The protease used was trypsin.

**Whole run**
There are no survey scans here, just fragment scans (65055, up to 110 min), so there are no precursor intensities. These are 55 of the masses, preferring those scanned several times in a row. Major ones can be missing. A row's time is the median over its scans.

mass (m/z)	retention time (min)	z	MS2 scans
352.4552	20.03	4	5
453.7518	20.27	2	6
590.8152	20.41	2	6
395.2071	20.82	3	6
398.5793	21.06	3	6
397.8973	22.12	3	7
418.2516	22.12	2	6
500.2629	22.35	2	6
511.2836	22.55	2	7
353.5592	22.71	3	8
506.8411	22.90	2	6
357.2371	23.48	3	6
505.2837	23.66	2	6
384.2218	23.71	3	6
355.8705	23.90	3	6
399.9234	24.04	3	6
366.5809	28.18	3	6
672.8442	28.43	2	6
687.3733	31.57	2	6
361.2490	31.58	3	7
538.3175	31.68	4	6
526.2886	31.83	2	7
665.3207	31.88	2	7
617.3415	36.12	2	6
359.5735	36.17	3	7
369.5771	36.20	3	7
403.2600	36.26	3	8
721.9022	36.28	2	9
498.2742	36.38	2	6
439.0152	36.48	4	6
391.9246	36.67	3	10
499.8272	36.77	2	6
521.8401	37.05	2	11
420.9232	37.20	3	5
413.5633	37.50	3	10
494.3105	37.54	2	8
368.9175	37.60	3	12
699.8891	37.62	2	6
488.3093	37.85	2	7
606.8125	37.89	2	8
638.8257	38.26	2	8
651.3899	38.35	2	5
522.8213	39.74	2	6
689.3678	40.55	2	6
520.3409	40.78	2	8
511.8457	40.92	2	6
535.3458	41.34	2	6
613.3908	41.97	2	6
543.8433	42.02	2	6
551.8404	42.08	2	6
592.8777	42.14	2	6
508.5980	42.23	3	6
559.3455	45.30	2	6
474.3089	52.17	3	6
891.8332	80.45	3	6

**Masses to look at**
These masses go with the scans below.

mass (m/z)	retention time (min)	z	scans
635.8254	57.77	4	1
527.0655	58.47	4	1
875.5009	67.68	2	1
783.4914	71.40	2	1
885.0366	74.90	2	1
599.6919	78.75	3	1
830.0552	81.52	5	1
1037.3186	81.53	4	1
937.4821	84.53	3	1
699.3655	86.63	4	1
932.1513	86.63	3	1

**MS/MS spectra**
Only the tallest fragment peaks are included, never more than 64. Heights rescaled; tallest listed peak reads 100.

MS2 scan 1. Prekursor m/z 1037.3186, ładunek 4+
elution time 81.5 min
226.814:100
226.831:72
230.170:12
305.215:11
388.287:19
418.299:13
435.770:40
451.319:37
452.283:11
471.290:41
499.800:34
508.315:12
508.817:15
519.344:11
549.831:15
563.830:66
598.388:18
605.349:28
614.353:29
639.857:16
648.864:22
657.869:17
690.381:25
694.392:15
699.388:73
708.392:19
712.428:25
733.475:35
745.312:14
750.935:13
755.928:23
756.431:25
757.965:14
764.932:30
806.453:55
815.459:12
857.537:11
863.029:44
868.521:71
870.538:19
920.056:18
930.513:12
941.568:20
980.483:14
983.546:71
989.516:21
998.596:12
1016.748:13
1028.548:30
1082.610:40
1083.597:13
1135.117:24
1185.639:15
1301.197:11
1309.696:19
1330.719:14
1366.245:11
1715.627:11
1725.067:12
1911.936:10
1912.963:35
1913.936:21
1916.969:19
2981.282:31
Proposed peptide: [+304.2071]-LTLTHAGQTSTLTFTGDEENPLK[+304.2071]VN[+0.9840]GVNFK[+304.2071]
Match confidence: 0.99
Alternatives: -
Ion assignments:
226.814:100 unknown
226.831:72 unknown
230.170:12 unknown
305.215:11 cleaved tag
388.287:19 unknown
418.299:13 b1
435.770:40 b5^2
451.319:37 y1
452.283:11 unknown
471.290:41 b6^2
499.800:34 b7^2
508.315:12 unknown
508.817:15 unknown
519.344:11 b2
549.831:15 unknown
563.830:66 b8^2
598.388:18 y2
605.349:28 b9-H2O^2
614.353:29 b9^2
639.857:16 unknown
648.864:22 b10-H2O^2
657.869:17 b10^2
690.381:25 unknown
694.392:15 unknown
699.388:73 b11-H2O^2
708.392:19 b11^2
712.428:25 y3
733.475:35 b4
745.312:14 unknown
750.935:13 unknown
755.928:23 b12-H2O^2
756.431:25 b12-NH3^2
757.965:14 y8^2
764.932:30 b12^2
806.453:55 b13-H2O^2
815.459:12 b13^2
857.537:11 int. PLK[+304.2071]VN[+0.9840]
863.029:44 y10^2
868.521:71 y5
870.538:19 b5
920.056:18 y11^2
930.513:12 b15-H2O^2
941.568:20 b6
980.483:14 unknown
983.546:71 y6
989.516:21 unknown
998.596:12 b7
1016.748:13 unknown
1028.548:30 unknown
1082.610:40 y7
1083.597:13 unknown
1135.117:24 y15^2
1185.639:15 y16^2
1301.197:11 y18-NH3^2
1309.696:19 y18^2
1330.719:14 unknown
1366.245:11 y19^2
1715.627:11 unknown
1725.067:12 y10
1911.936:10 unknown
1912.963:35 unknown
1913.936:21 unknown
1916.969:19 unknown
2981.282:31 unknown

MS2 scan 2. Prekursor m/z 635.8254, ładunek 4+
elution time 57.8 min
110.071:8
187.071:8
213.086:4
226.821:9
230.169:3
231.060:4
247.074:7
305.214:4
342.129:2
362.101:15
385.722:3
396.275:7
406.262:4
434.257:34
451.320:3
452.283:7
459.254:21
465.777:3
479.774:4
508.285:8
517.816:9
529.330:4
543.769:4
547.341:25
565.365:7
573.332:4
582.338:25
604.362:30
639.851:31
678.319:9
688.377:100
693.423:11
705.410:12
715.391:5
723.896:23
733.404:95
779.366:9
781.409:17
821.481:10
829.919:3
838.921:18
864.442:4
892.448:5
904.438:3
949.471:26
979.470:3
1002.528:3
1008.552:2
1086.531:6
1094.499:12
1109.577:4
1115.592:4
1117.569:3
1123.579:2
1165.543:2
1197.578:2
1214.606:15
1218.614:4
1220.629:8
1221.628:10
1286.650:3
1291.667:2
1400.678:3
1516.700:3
Proposed peptide: [+304.2071]-ELGEMDDAPDENEALK[+304.2071]R
Match confidence: 0.99
Alternatives: -
Ion assignments:
110.071:8 unknown
187.071:8 int. GE
213.086:4 int. PD
226.821:9 unknown
230.169:3 unknown
231.060:4 int. DD
247.074:7 int. MD
305.214:4 cleaved tag
342.129:2 int. PDE
362.101:15 int. MDD
385.722:3 unknown
396.275:7 y4^2
406.262:4 a1
434.257:34 b1
451.320:3 unknown
452.283:7 y5-NH3^2
459.254:21 y9^3
465.777:3 unknown
479.774:4 unknown
508.285:8 unknown
517.816:9 y6^2
529.330:4 b2-H2O
543.769:4 unknown
547.341:25 b2
565.365:7 unknown
573.332:4 y7-H2O^2
582.338:25 y7^2
604.362:30 b3
639.851:31 y8^2
678.319:9 unknown
688.377:100 y9^2
693.423:11 unknown
705.410:12 a4
715.391:5 b4-H2O
723.896:23 y10^2
733.404:95 b4
779.366:9 unknown
781.409:17 y11^2
821.481:10 unknown
829.919:3 y12-H2O^2
838.921:18 y12^2
864.442:4 b5
892.448:5 unknown
904.438:3 y13^2
949.471:26 unknown
979.470:3 b6
1002.528:3 unknown
1008.552:2 unknown
1086.531:6 unknown
1094.499:12 b7
1109.577:4 unknown
1115.592:4 unknown
1117.569:3 unknown
1123.579:2 unknown
1165.543:2 b8
1197.578:2 unknown
1214.606:15 unknown
1218.614:4 unknown
1220.629:8 unknown
1221.628:10 unknown
1286.650:3 unknown
1291.667:2 unknown
1400.678:3 unknown
1516.700:3 unknown
Likely also present: [+304.2071]-FLQQHGITPNYER/3 at m/z 636.34, with 565.365 is b2; 678.319 is y5; 693.423 is b3; 779.366 is y6; 821.481 is b4; 892.448 is y7; 949.471 is y8; 1086.531 is y9

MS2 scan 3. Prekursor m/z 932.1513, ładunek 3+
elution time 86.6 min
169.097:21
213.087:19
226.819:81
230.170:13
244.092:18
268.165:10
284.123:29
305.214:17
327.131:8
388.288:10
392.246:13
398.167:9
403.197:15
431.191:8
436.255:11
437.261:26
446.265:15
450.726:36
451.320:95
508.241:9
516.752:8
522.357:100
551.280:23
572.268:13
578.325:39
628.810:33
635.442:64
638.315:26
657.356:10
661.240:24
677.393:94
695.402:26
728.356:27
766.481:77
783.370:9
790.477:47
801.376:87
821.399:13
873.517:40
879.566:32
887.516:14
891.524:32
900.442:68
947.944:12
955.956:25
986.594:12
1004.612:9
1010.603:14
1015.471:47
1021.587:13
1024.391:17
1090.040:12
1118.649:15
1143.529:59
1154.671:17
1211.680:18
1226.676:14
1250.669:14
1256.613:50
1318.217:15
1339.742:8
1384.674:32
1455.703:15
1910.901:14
Proposed peptide: [+304.2071]-MDSYVDQLQAQGGSMIMLAK[+304.2071]
Match confidence: 0.99
Alternatives: -
Ion assignments:
169.097:21 unknown
213.087:19 unknown
226.819:81 unknown
230.170:13 unknown
244.092:18 int. DQ
268.165:10 unknown
284.123:29 unknown
305.214:17 cleaved tag
327.131:8 unknown
388.288:10 unknown
392.246:13 unknown
398.167:9 unknown
403.197:15 unknown
431.191:8 unknown
436.255:11 b1
437.261:26 unknown
446.265:15 unknown
450.726:36 unknown
451.320:95 y1
508.241:9 unknown
516.752:8 unknown
522.357:100 y2
551.280:23 b2
572.268:13 unknown
578.325:39 unknown
628.810:33 unknown
635.442:64 y3
638.315:26 b3
657.356:10 unknown
661.240:24 unknown
677.393:94 unknown
695.402:26 unknown
728.356:27 unknown
766.481:77 y4
783.370:9 b4-H2O
790.477:47 unknown
801.376:87 b4
821.399:13 unknown
873.517:40 unknown
879.566:32 y5
887.516:14 unknown
891.524:32 unknown
900.442:68 b5
947.944:12 unknown
955.956:25 unknown
986.594:12 unknown
1004.612:9 unknown
1010.603:14 y6
1015.471:47 b6
1021.587:13 unknown
1024.391:17 unknown
1090.040:12 unknown
1118.649:15 unknown
1143.529:59 b7
1154.671:17 unknown
1211.680:18 y9
1226.676:14 unknown
1250.669:14 unknown
1256.613:50 b8
1318.217:15 unknown
1339.742:8 y10
1384.674:32 b9
1455.703:15 b10
1910.901:14 unknown

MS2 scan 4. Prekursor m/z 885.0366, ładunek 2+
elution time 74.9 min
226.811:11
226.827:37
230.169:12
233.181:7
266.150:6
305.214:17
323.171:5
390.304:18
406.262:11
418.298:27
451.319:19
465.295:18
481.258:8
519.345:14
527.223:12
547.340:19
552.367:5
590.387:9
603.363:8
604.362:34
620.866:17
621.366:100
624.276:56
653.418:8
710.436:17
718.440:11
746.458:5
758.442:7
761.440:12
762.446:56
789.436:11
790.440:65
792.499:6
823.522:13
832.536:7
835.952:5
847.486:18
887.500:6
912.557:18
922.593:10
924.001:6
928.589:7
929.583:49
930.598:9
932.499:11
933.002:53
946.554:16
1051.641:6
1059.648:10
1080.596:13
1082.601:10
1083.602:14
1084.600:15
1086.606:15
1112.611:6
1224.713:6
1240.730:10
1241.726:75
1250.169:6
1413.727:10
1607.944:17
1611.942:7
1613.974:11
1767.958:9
Proposed peptide: [+304.2071]-TLAQEVLGTTK[+304.2071]
Match confidence: 0.90
Alternatives: -
Ion assignments:
226.811:11 unknown
226.827:37 unknown
230.169:12 unknown
233.181:7 unknown
266.150:6 unknown
305.214:17 cleaved tag
323.171:5 unknown
390.304:18 unknown
406.262:11 b1
418.298:27 unknown
451.319:19 y1
465.295:18 unknown
481.258:8 unknown
519.345:14 b2
527.223:12 unknown
547.340:19 unknown
552.367:5 y2
590.387:9 b3
603.363:8 unknown
604.362:34 unknown
620.866:17 unknown
621.366:100 unknown
624.276:56 unknown
653.418:8 y3
710.436:17 y4
718.440:11 b4
746.458:5 unknown
758.442:7 unknown
761.440:12 unknown
762.446:56 unknown
789.436:11 unknown
790.440:65 unknown
792.499:6 unknown
823.522:13 y5
832.536:7 unknown
835.952:5 unknown
847.486:18 b5
887.500:6 unknown
912.557:18 unknown
922.593:10 y6
924.001:6 unknown
928.589:7 unknown
929.583:49 unknown
930.598:9 unknown
932.499:11 unknown
933.002:53 unknown
946.554:16 b6
1051.641:6 y7
1059.648:10 b7
1080.596:13 unknown
1082.601:10 unknown
1083.602:14 unknown
1084.600:15 unknown
1086.606:15 unknown
1112.611:6 unknown
1224.713:6 unknown
1240.730:10 unknown
1241.726:75 unknown
1250.169:6 unknown
1413.727:10 unknown
1607.944:17 unknown
1611.942:7 unknown
1613.974:11 unknown
1767.958:9 unknown
Likely also present: [+304.2071]-IEGWPPAGWDPSQPPQK[+304.2071]R/3 at m/z 885.48, with 547.340 is b2; 604.362 is b3; 790.440 is b4; 832.536 is y4; 887.500 is b5; 929.583 is y5; 1112.611 is b8; 1241.726 is y8; 1767.958 is y13

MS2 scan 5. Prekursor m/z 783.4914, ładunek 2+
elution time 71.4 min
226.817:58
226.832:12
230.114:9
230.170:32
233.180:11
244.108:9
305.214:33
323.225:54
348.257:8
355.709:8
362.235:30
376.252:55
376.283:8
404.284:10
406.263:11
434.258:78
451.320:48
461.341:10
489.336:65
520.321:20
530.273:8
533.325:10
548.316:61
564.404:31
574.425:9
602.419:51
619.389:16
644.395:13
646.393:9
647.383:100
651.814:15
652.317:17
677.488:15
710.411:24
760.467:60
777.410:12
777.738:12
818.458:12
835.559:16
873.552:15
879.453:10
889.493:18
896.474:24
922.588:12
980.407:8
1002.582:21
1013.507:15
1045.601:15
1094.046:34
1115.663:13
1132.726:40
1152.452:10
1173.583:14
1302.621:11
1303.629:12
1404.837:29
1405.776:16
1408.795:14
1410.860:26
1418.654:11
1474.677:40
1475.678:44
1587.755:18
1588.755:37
Proposed peptide: [+304.2071]-EPLSSAILK[+304.2071]
Match confidence: 0.99
Alternatives: -
Ion assignments:
226.817:58 unknown
226.832:12 unknown
230.114:9 unknown
230.170:32 unknown
233.180:11 unknown
244.108:9 unknown
305.214:33 cleaved tag
323.225:54 unknown
348.257:8 unknown
355.709:8 unknown
362.235:30 unknown
376.252:55 unknown
376.283:8 unknown
404.284:10 unknown
406.263:11 a1
434.258:78 b1
451.320:48 y1
461.341:10 unknown
489.336:65 unknown
520.321:20 unknown
530.273:8 unknown
533.325:10 unknown
548.316:61 unknown
564.404:31 y2
574.425:9 unknown
602.419:51 unknown
619.389:16 unknown
644.395:13 b3
646.393:9 unknown
647.383:100 unknown
651.814:15 unknown
652.317:17 unknown
677.488:15 y3
710.411:24 unknown
760.467:60 unknown
777.410:12 unknown
777.738:12 unknown
818.458:12 b5
835.559:16 y5
873.552:15 unknown
879.453:10 unknown
889.493:18 b6
896.474:24 unknown
922.588:12 y6
980.407:8 unknown
1002.582:21 b7
1013.507:15 unknown
1045.601:15 unknown
1094.046:34 unknown
1115.663:13 b8
1132.726:40 y8
1152.452:10 unknown
1173.583:14 unknown
1302.621:11 unknown
1303.629:12 unknown
1404.837:29 unknown
1405.776:16 unknown
1408.795:14 unknown
1410.860:26 unknown
1418.654:11 unknown
1474.677:40 unknown
1475.678:44 unknown
1587.755:18 unknown
1588.755:37 unknown

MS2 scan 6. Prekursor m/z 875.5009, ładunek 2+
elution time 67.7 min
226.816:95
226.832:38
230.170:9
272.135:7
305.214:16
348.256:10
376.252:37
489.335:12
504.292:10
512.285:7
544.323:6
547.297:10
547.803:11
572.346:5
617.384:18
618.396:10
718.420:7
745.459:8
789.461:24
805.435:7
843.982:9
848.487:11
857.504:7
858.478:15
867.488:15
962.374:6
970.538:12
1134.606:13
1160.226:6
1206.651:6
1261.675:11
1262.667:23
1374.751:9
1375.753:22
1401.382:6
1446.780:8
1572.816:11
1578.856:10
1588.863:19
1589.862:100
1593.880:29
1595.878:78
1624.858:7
Proposed peptide: [+304.2071]-AIQYNQAIAALNR
Match confidence: 0.90
Alternatives: -
Ion assignments:
226.816:95 unknown
226.832:38 unknown
230.170:9 unknown
272.135:7 y2-NH3
305.214:16 cleaved tag
348.256:10 a1
376.252:37 b1
489.335:12 b2
504.292:10 unknown
512.285:7 unknown
544.323:6 y5
547.297:10 unknown
547.803:11 unknown
572.346:5 unknown
617.384:18 b3
618.396:10 unknown
718.420:7 unknown
745.459:8 unknown
789.461:24 unknown
805.435:7 unknown
843.982:9 unknown
848.487:11 unknown
857.504:7 unknown
858.478:15 unknown
867.488:15 unknown
962.374:6 unknown
970.538:12 y9
1134.606:13 unknown
1160.226:6 unknown
1206.651:6 unknown
1261.675:11 y11
1262.667:23 unknown
1374.751:9 y12
1375.753:22 unknown
1401.382:6 unknown
1446.780:8 unknown
1572.816:11 unknown
1578.856:10 unknown
1588.863:19 unknown
1589.862:100 unknown
1593.880:29 unknown
1595.878:78 unknown
1624.858:7 unknown

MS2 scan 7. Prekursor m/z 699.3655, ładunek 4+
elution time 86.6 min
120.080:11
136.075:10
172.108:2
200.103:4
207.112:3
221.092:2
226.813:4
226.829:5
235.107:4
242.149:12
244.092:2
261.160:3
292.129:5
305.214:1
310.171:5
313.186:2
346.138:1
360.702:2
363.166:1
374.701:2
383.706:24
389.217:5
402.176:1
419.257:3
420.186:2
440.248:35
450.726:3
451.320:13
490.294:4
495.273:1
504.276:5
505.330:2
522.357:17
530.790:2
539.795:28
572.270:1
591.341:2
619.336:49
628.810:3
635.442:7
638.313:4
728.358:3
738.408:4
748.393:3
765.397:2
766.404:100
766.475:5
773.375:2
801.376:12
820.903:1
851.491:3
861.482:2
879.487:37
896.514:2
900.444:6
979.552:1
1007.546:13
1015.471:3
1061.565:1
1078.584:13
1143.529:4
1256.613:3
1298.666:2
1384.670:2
Same neutral mass as scan 3, in a different charge state and at about the same time. The peaks in common include that scan's b6, b7, b8, b9, y1, y2, y3 and y4.
Proposed peptide: [+304.2071]-MDSYVDQLQAQGGSMIMLAK[+304.2071]
Match confidence: 0.99
Alternatives: -
Ion assignments:
120.080:11 unknown
136.075:10 imm(Y)
172.108:2 unknown
200.103:4 unknown
207.112:3 unknown
221.092:2 unknown
226.813:4 unknown
226.829:5 unknown
235.107:4 unknown
242.149:12 unknown
244.092:2 unknown
261.160:3 unknown
292.129:5 unknown
305.214:1 cleaved tag
310.171:5 unknown
313.186:2 unknown
346.138:1 unknown
360.702:2 unknown
363.166:1 unknown
374.701:2 unknown
383.706:24 unknown
389.217:5 unknown
402.176:1 unknown
419.257:3 unknown
420.186:2 unknown
440.248:35 unknown
450.726:3 unknown
451.320:13 y1
490.294:4 unknown
495.273:1 unknown
504.276:5 unknown
505.330:2 y2-NH3
522.357:17 y2
530.790:2 unknown
539.795:28 unknown
572.270:1 unknown
591.341:2 unknown
619.336:49 unknown
628.810:3 unknown
635.442:7 y3
638.313:4 b3
728.358:3 unknown
738.408:4 unknown
748.393:3 unknown
765.397:2 unknown
766.404:100 unknown
766.475:5 y4
773.375:2 unknown
801.376:12 b4
820.903:1 unknown
851.491:3 unknown
861.482:2 unknown
879.487:37 unknown
896.514:2 unknown
900.444:6 b5
979.552:1 unknown
1007.546:13 unknown
1015.471:3 b6
1061.565:1 unknown
1078.584:13 unknown
1143.529:4 b7
1256.613:3 b8
1298.666:2 unknown
1384.670:2 b9

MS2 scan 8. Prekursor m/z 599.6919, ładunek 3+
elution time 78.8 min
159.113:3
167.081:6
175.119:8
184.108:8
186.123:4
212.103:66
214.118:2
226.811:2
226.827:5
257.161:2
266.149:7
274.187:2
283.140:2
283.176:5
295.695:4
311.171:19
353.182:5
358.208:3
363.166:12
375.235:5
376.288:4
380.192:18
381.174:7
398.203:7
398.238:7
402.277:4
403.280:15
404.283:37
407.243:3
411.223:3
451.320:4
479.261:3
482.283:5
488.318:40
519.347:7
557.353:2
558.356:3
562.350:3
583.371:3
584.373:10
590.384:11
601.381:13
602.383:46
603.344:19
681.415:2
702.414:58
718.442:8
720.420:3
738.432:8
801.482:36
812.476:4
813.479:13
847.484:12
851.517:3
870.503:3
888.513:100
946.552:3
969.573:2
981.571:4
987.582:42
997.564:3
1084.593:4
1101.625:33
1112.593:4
Proposed peptide: [+304.2071]-TLAQEVLGTT[+27.9949]K[+304.2071]
Match confidence: 0.35
Alternatives: [+304.2071]-TLAQEVLGT[+27.9949]TK[+304.2071], 0.05
Ion assignments for the first candidate:
159.113:3 unknown
167.081:6 unknown
175.119:8 unknown
184.108:8 unknown
186.123:4 unknown
212.103:66 unknown
214.118:2 unknown
226.811:2 unknown
226.827:5 unknown
257.161:2 unknown
266.149:7 unknown
274.187:2 unknown
283.140:2 unknown
283.176:5 unknown
295.695:4 unknown
311.171:19 unknown
353.182:5 unknown
358.208:3 unknown
363.166:12 unknown
375.235:5 unknown
376.288:4 unknown
380.192:18 unknown
381.174:7 unknown
398.203:7 unknown
398.238:7 unknown
402.277:4 unknown
403.280:15 unknown
404.283:37 unknown
407.243:3 unknown
411.223:3 unknown
451.320:4 y1
479.261:3 unknown
482.283:5 unknown
488.318:40 unknown
519.347:7 b2
557.353:2 unknown
558.356:3 unknown
562.350:3 y2-H2O
583.371:3 unknown
584.373:10 unknown
590.384:11 b3
601.381:13 unknown
602.383:46 unknown
603.344:19 unknown
681.415:2 y3
702.414:58 unknown
718.442:8 b4
720.420:3 y4-H2O
738.432:8 y4
801.482:36 unknown
812.476:4 unknown
813.479:13 unknown
847.484:12 b5
851.517:3 y5
870.503:3 unknown
888.513:100 unknown
946.552:3 b6
969.573:2 unknown
981.571:4 unknown
987.582:42 unknown
997.564:3 unknown
1084.593:4 unknown
1101.625:33 unknown
1112.593:4 unknown

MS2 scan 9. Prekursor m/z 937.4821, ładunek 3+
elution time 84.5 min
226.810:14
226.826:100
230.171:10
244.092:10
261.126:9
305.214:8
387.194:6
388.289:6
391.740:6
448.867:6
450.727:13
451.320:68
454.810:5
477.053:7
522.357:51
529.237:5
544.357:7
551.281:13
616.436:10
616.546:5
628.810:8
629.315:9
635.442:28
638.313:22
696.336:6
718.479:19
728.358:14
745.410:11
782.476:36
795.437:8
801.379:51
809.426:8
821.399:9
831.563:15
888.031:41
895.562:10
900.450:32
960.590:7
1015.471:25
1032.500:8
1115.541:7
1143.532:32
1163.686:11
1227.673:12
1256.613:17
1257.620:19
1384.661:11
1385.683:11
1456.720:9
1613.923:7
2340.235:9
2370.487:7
Against scan 7, the neutral mass is about 15.99 Da heavier. Shared peaks include scan 7's b5, b6, b7, b8, b9, y1, y2 and y3. Moved by the same mass: scan 7's y4 to 782.476.
Proposed peptide: [+304.2071]-MDSYVDQLQAQGGSMIM[+15.9949]LAK[+304.2071]
Match confidence: 0.99
Alternatives: -
Ion assignments:
226.810:14 unknown
226.826:100 unknown
230.171:10 unknown
244.092:10 int. DQ
261.126:9 int. IM[+15.9949]
305.214:8 cleaved tag
387.194:6 unknown
388.289:6 unknown
391.740:6 y4^2
448.867:6 unknown
450.727:13 unknown
451.320:68 y1
454.810:5 unknown
477.053:7 unknown
522.357:51 y2
529.237:5 unknown
544.357:7 unknown
551.281:13 b2
616.436:10 unknown
616.546:5 unknown
628.810:8 unknown
629.315:9 unknown
635.442:28 y3
638.313:22 b3
696.336:6 unknown
718.479:19 y4-CH4SO
728.358:14 unknown
745.410:11 unknown
782.476:36 y4
795.437:8 unknown
801.379:51 b4
809.426:8 unknown
821.399:9 unknown
831.563:15 y5-CH4SO
888.031:41 unknown
895.562:10 y5
900.450:32 b5
960.590:7 unknown
1015.471:25 b6
1032.500:8 unknown
1115.541:7 a7
1143.532:32 b7
1163.686:11 unknown
1227.673:12 y9
1256.613:17 b8
1257.620:19 b8 13C
1384.661:11 b9
1385.683:11 unknown
1456.720:9 unknown
1613.923:7 unknown
2340.235:9 unknown
2370.487:7 unknown

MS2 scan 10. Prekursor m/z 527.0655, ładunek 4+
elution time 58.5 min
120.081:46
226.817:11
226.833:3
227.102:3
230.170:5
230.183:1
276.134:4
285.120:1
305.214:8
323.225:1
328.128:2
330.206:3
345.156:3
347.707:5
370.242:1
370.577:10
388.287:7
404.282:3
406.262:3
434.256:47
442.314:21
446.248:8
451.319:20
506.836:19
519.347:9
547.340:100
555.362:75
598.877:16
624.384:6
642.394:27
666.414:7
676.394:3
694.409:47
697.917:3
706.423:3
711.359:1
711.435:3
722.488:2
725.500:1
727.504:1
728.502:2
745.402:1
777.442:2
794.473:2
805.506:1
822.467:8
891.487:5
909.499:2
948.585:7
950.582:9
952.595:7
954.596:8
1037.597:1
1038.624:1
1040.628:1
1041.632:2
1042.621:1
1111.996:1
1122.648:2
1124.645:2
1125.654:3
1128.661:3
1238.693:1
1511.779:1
Proposed peptide: [+304.2071]-ELFQSSPEK[+304.2071]K[+304.2071]
Match confidence: 0.99
Alternatives: -
Ion assignments:
120.081:46 imm(F)
226.817:11 unknown
226.833:3 unknown
227.102:3 int. PE
230.170:5 unknown
230.183:1 unknown
276.134:4 int. FQ
285.120:1 unknown
305.214:8 cleaved tag
323.225:1 unknown
328.128:2 unknown
330.206:3 unknown
345.156:3 unknown
347.707:5 unknown
370.242:1 unknown
370.577:10 y4^3
388.287:7 unknown
404.282:3 unknown
406.262:3 a1
434.256:47 b1
442.314:21 y2^2
446.248:8 unknown
451.319:20 y1
506.836:19 y3^2
519.347:9 a2
547.340:100 b2
555.362:75 y4^2
598.877:16 y5^2
624.384:6 unknown
642.394:27 y6^2
666.414:7 a3
676.394:3 b3-H2O
694.409:47 b3
697.917:3 unknown
706.423:3 y7^2
711.359:1 unknown
711.435:3 unknown
722.488:2 unknown
725.500:1 unknown
727.504:1 unknown
728.502:2 unknown
745.402:1 unknown
777.442:2 unknown
794.473:2 a4
805.506:1 unknown
822.467:8 b4
891.487:5 b5-H2O
909.499:2 b5
948.585:7 unknown
950.582:9 unknown
952.595:7 unknown
954.596:8 unknown
1037.597:1 unknown
1038.624:1 unknown
1040.628:1 unknown
1041.632:2 unknown
1042.621:1 unknown
1111.996:1 unknown
1122.648:2 unknown
1124.645:2 unknown
1125.654:3 unknown
1128.661:3 unknown
1238.693:1 unknown
1511.779:1 unknown

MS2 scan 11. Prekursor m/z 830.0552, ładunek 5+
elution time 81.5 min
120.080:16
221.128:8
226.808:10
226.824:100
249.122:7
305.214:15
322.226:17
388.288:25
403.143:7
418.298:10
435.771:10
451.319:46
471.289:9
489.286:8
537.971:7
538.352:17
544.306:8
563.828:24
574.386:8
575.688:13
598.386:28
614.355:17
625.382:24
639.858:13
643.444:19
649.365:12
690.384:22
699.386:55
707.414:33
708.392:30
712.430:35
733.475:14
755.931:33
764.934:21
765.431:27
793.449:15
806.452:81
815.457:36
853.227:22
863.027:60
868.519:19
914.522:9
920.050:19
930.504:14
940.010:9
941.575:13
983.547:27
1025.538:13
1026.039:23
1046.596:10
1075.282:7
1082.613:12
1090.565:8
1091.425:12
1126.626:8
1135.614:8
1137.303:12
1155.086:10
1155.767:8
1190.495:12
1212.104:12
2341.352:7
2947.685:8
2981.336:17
The same neutral mass as scan 1, in a different charge state and at about the same time. The peaks in common include scan 1's y1, y2, y3, y5, y6, y7, y10^2 and y11^2.
Proposed peptide: [+304.2071]-LTLTHAGQTSTLTFTGDEENPLK[+304.2071]VN[+0.9840]GVNFK[+304.2071]
Match confidence: 0.99
Alternatives: -
Ion assignments:
120.080:16 imm(F)
221.128:8 int. TF-CO
226.808:10 unknown
226.824:100 unknown
249.122:7 int. TF
305.214:15 cleaved tag
322.226:17 unknown
388.288:25 unknown
403.143:7 int. TGDE
418.298:10 b1
435.771:10 b5^2
451.319:46 y1
471.289:9 b6^2
489.286:8 unknown
537.971:7 unknown
538.352:17 unknown
544.306:8 unknown
563.828:24 b8^2
574.386:8 unknown
575.688:13 y10^3
598.386:28 y2
614.355:17 b9^2
625.382:24 unknown
639.858:13 unknown
643.444:19 int. PLK[+304.2071]
649.365:12 unknown
690.384:22 unknown
699.386:55 b11-H2O^2
707.414:33 unknown
708.392:30 b11^2
712.430:35 y3
733.475:14 b4
755.931:33 b12-H2O^2
764.934:21 b12^2
765.431:27 b12^2 13C
793.449:15 unknown
806.452:81 b13-H2O^2
815.457:36 b13^2
853.227:22 unknown
863.027:60 y10^2
868.519:19 y5
914.522:9 unknown
920.050:19 y11^2
930.504:14 b15-H2O^2
940.010:9 unknown
941.575:13 b6
983.547:27 y6
1025.538:13 b17^2
1026.039:23 b17^2 13C
1046.596:10 unknown
1075.282:7 unknown
1082.613:12 y7
1090.565:8 unknown
1091.425:12 unknown
1126.626:8 unknown
1135.614:8 unknown
1137.303:12 unknown
1155.086:10 unknown
1155.767:8 unknown
1190.495:12 unknown
1212.104:12 unknown
2341.352:7 unknown
2947.685:8 unknown
2981.336:17 unknown

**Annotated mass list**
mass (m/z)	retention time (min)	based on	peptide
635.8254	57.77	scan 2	[+304.2071]-ELGEMDDAPDENEALK[+304.2071]R
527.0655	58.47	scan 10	[+304.2071]-ELFQSSPEK[+304.2071]K[+304.2071]
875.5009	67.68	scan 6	[+304.2071]-AIQYNQAIAALNR
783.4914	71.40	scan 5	[+304.2071]-EPLSSAILK[+304.2071]
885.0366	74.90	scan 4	[+304.2071]-TLAQEVLGTTK[+304.2071]
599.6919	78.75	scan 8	[+304.2071]-TLAQEVLGTT[+27.9949]K[+304.2071] (only a guess)
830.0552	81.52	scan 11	[+304.2071]-LTLTHAGQTSTLTFTGDEENPLK[+304.2071]VN[+0.9840]GVNFK[+304.2071]
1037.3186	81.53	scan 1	[+304.2071]-LTLTHAGQTSTLTFTGDEENPLK[+304.2071]VN[+0.9840]GVNFK[+304.2071]
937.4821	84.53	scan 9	[+304.2071]-MDSYVDQLQAQGGSMIM[+15.9949]LAK[+304.2071]
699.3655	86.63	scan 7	[+304.2071]-MDSYVDQLQAQGGSMIMLAK[+304.2071]
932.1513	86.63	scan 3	[+304.2071]-MDSYVDQLQAQGGSMIMLAK[+304.2071]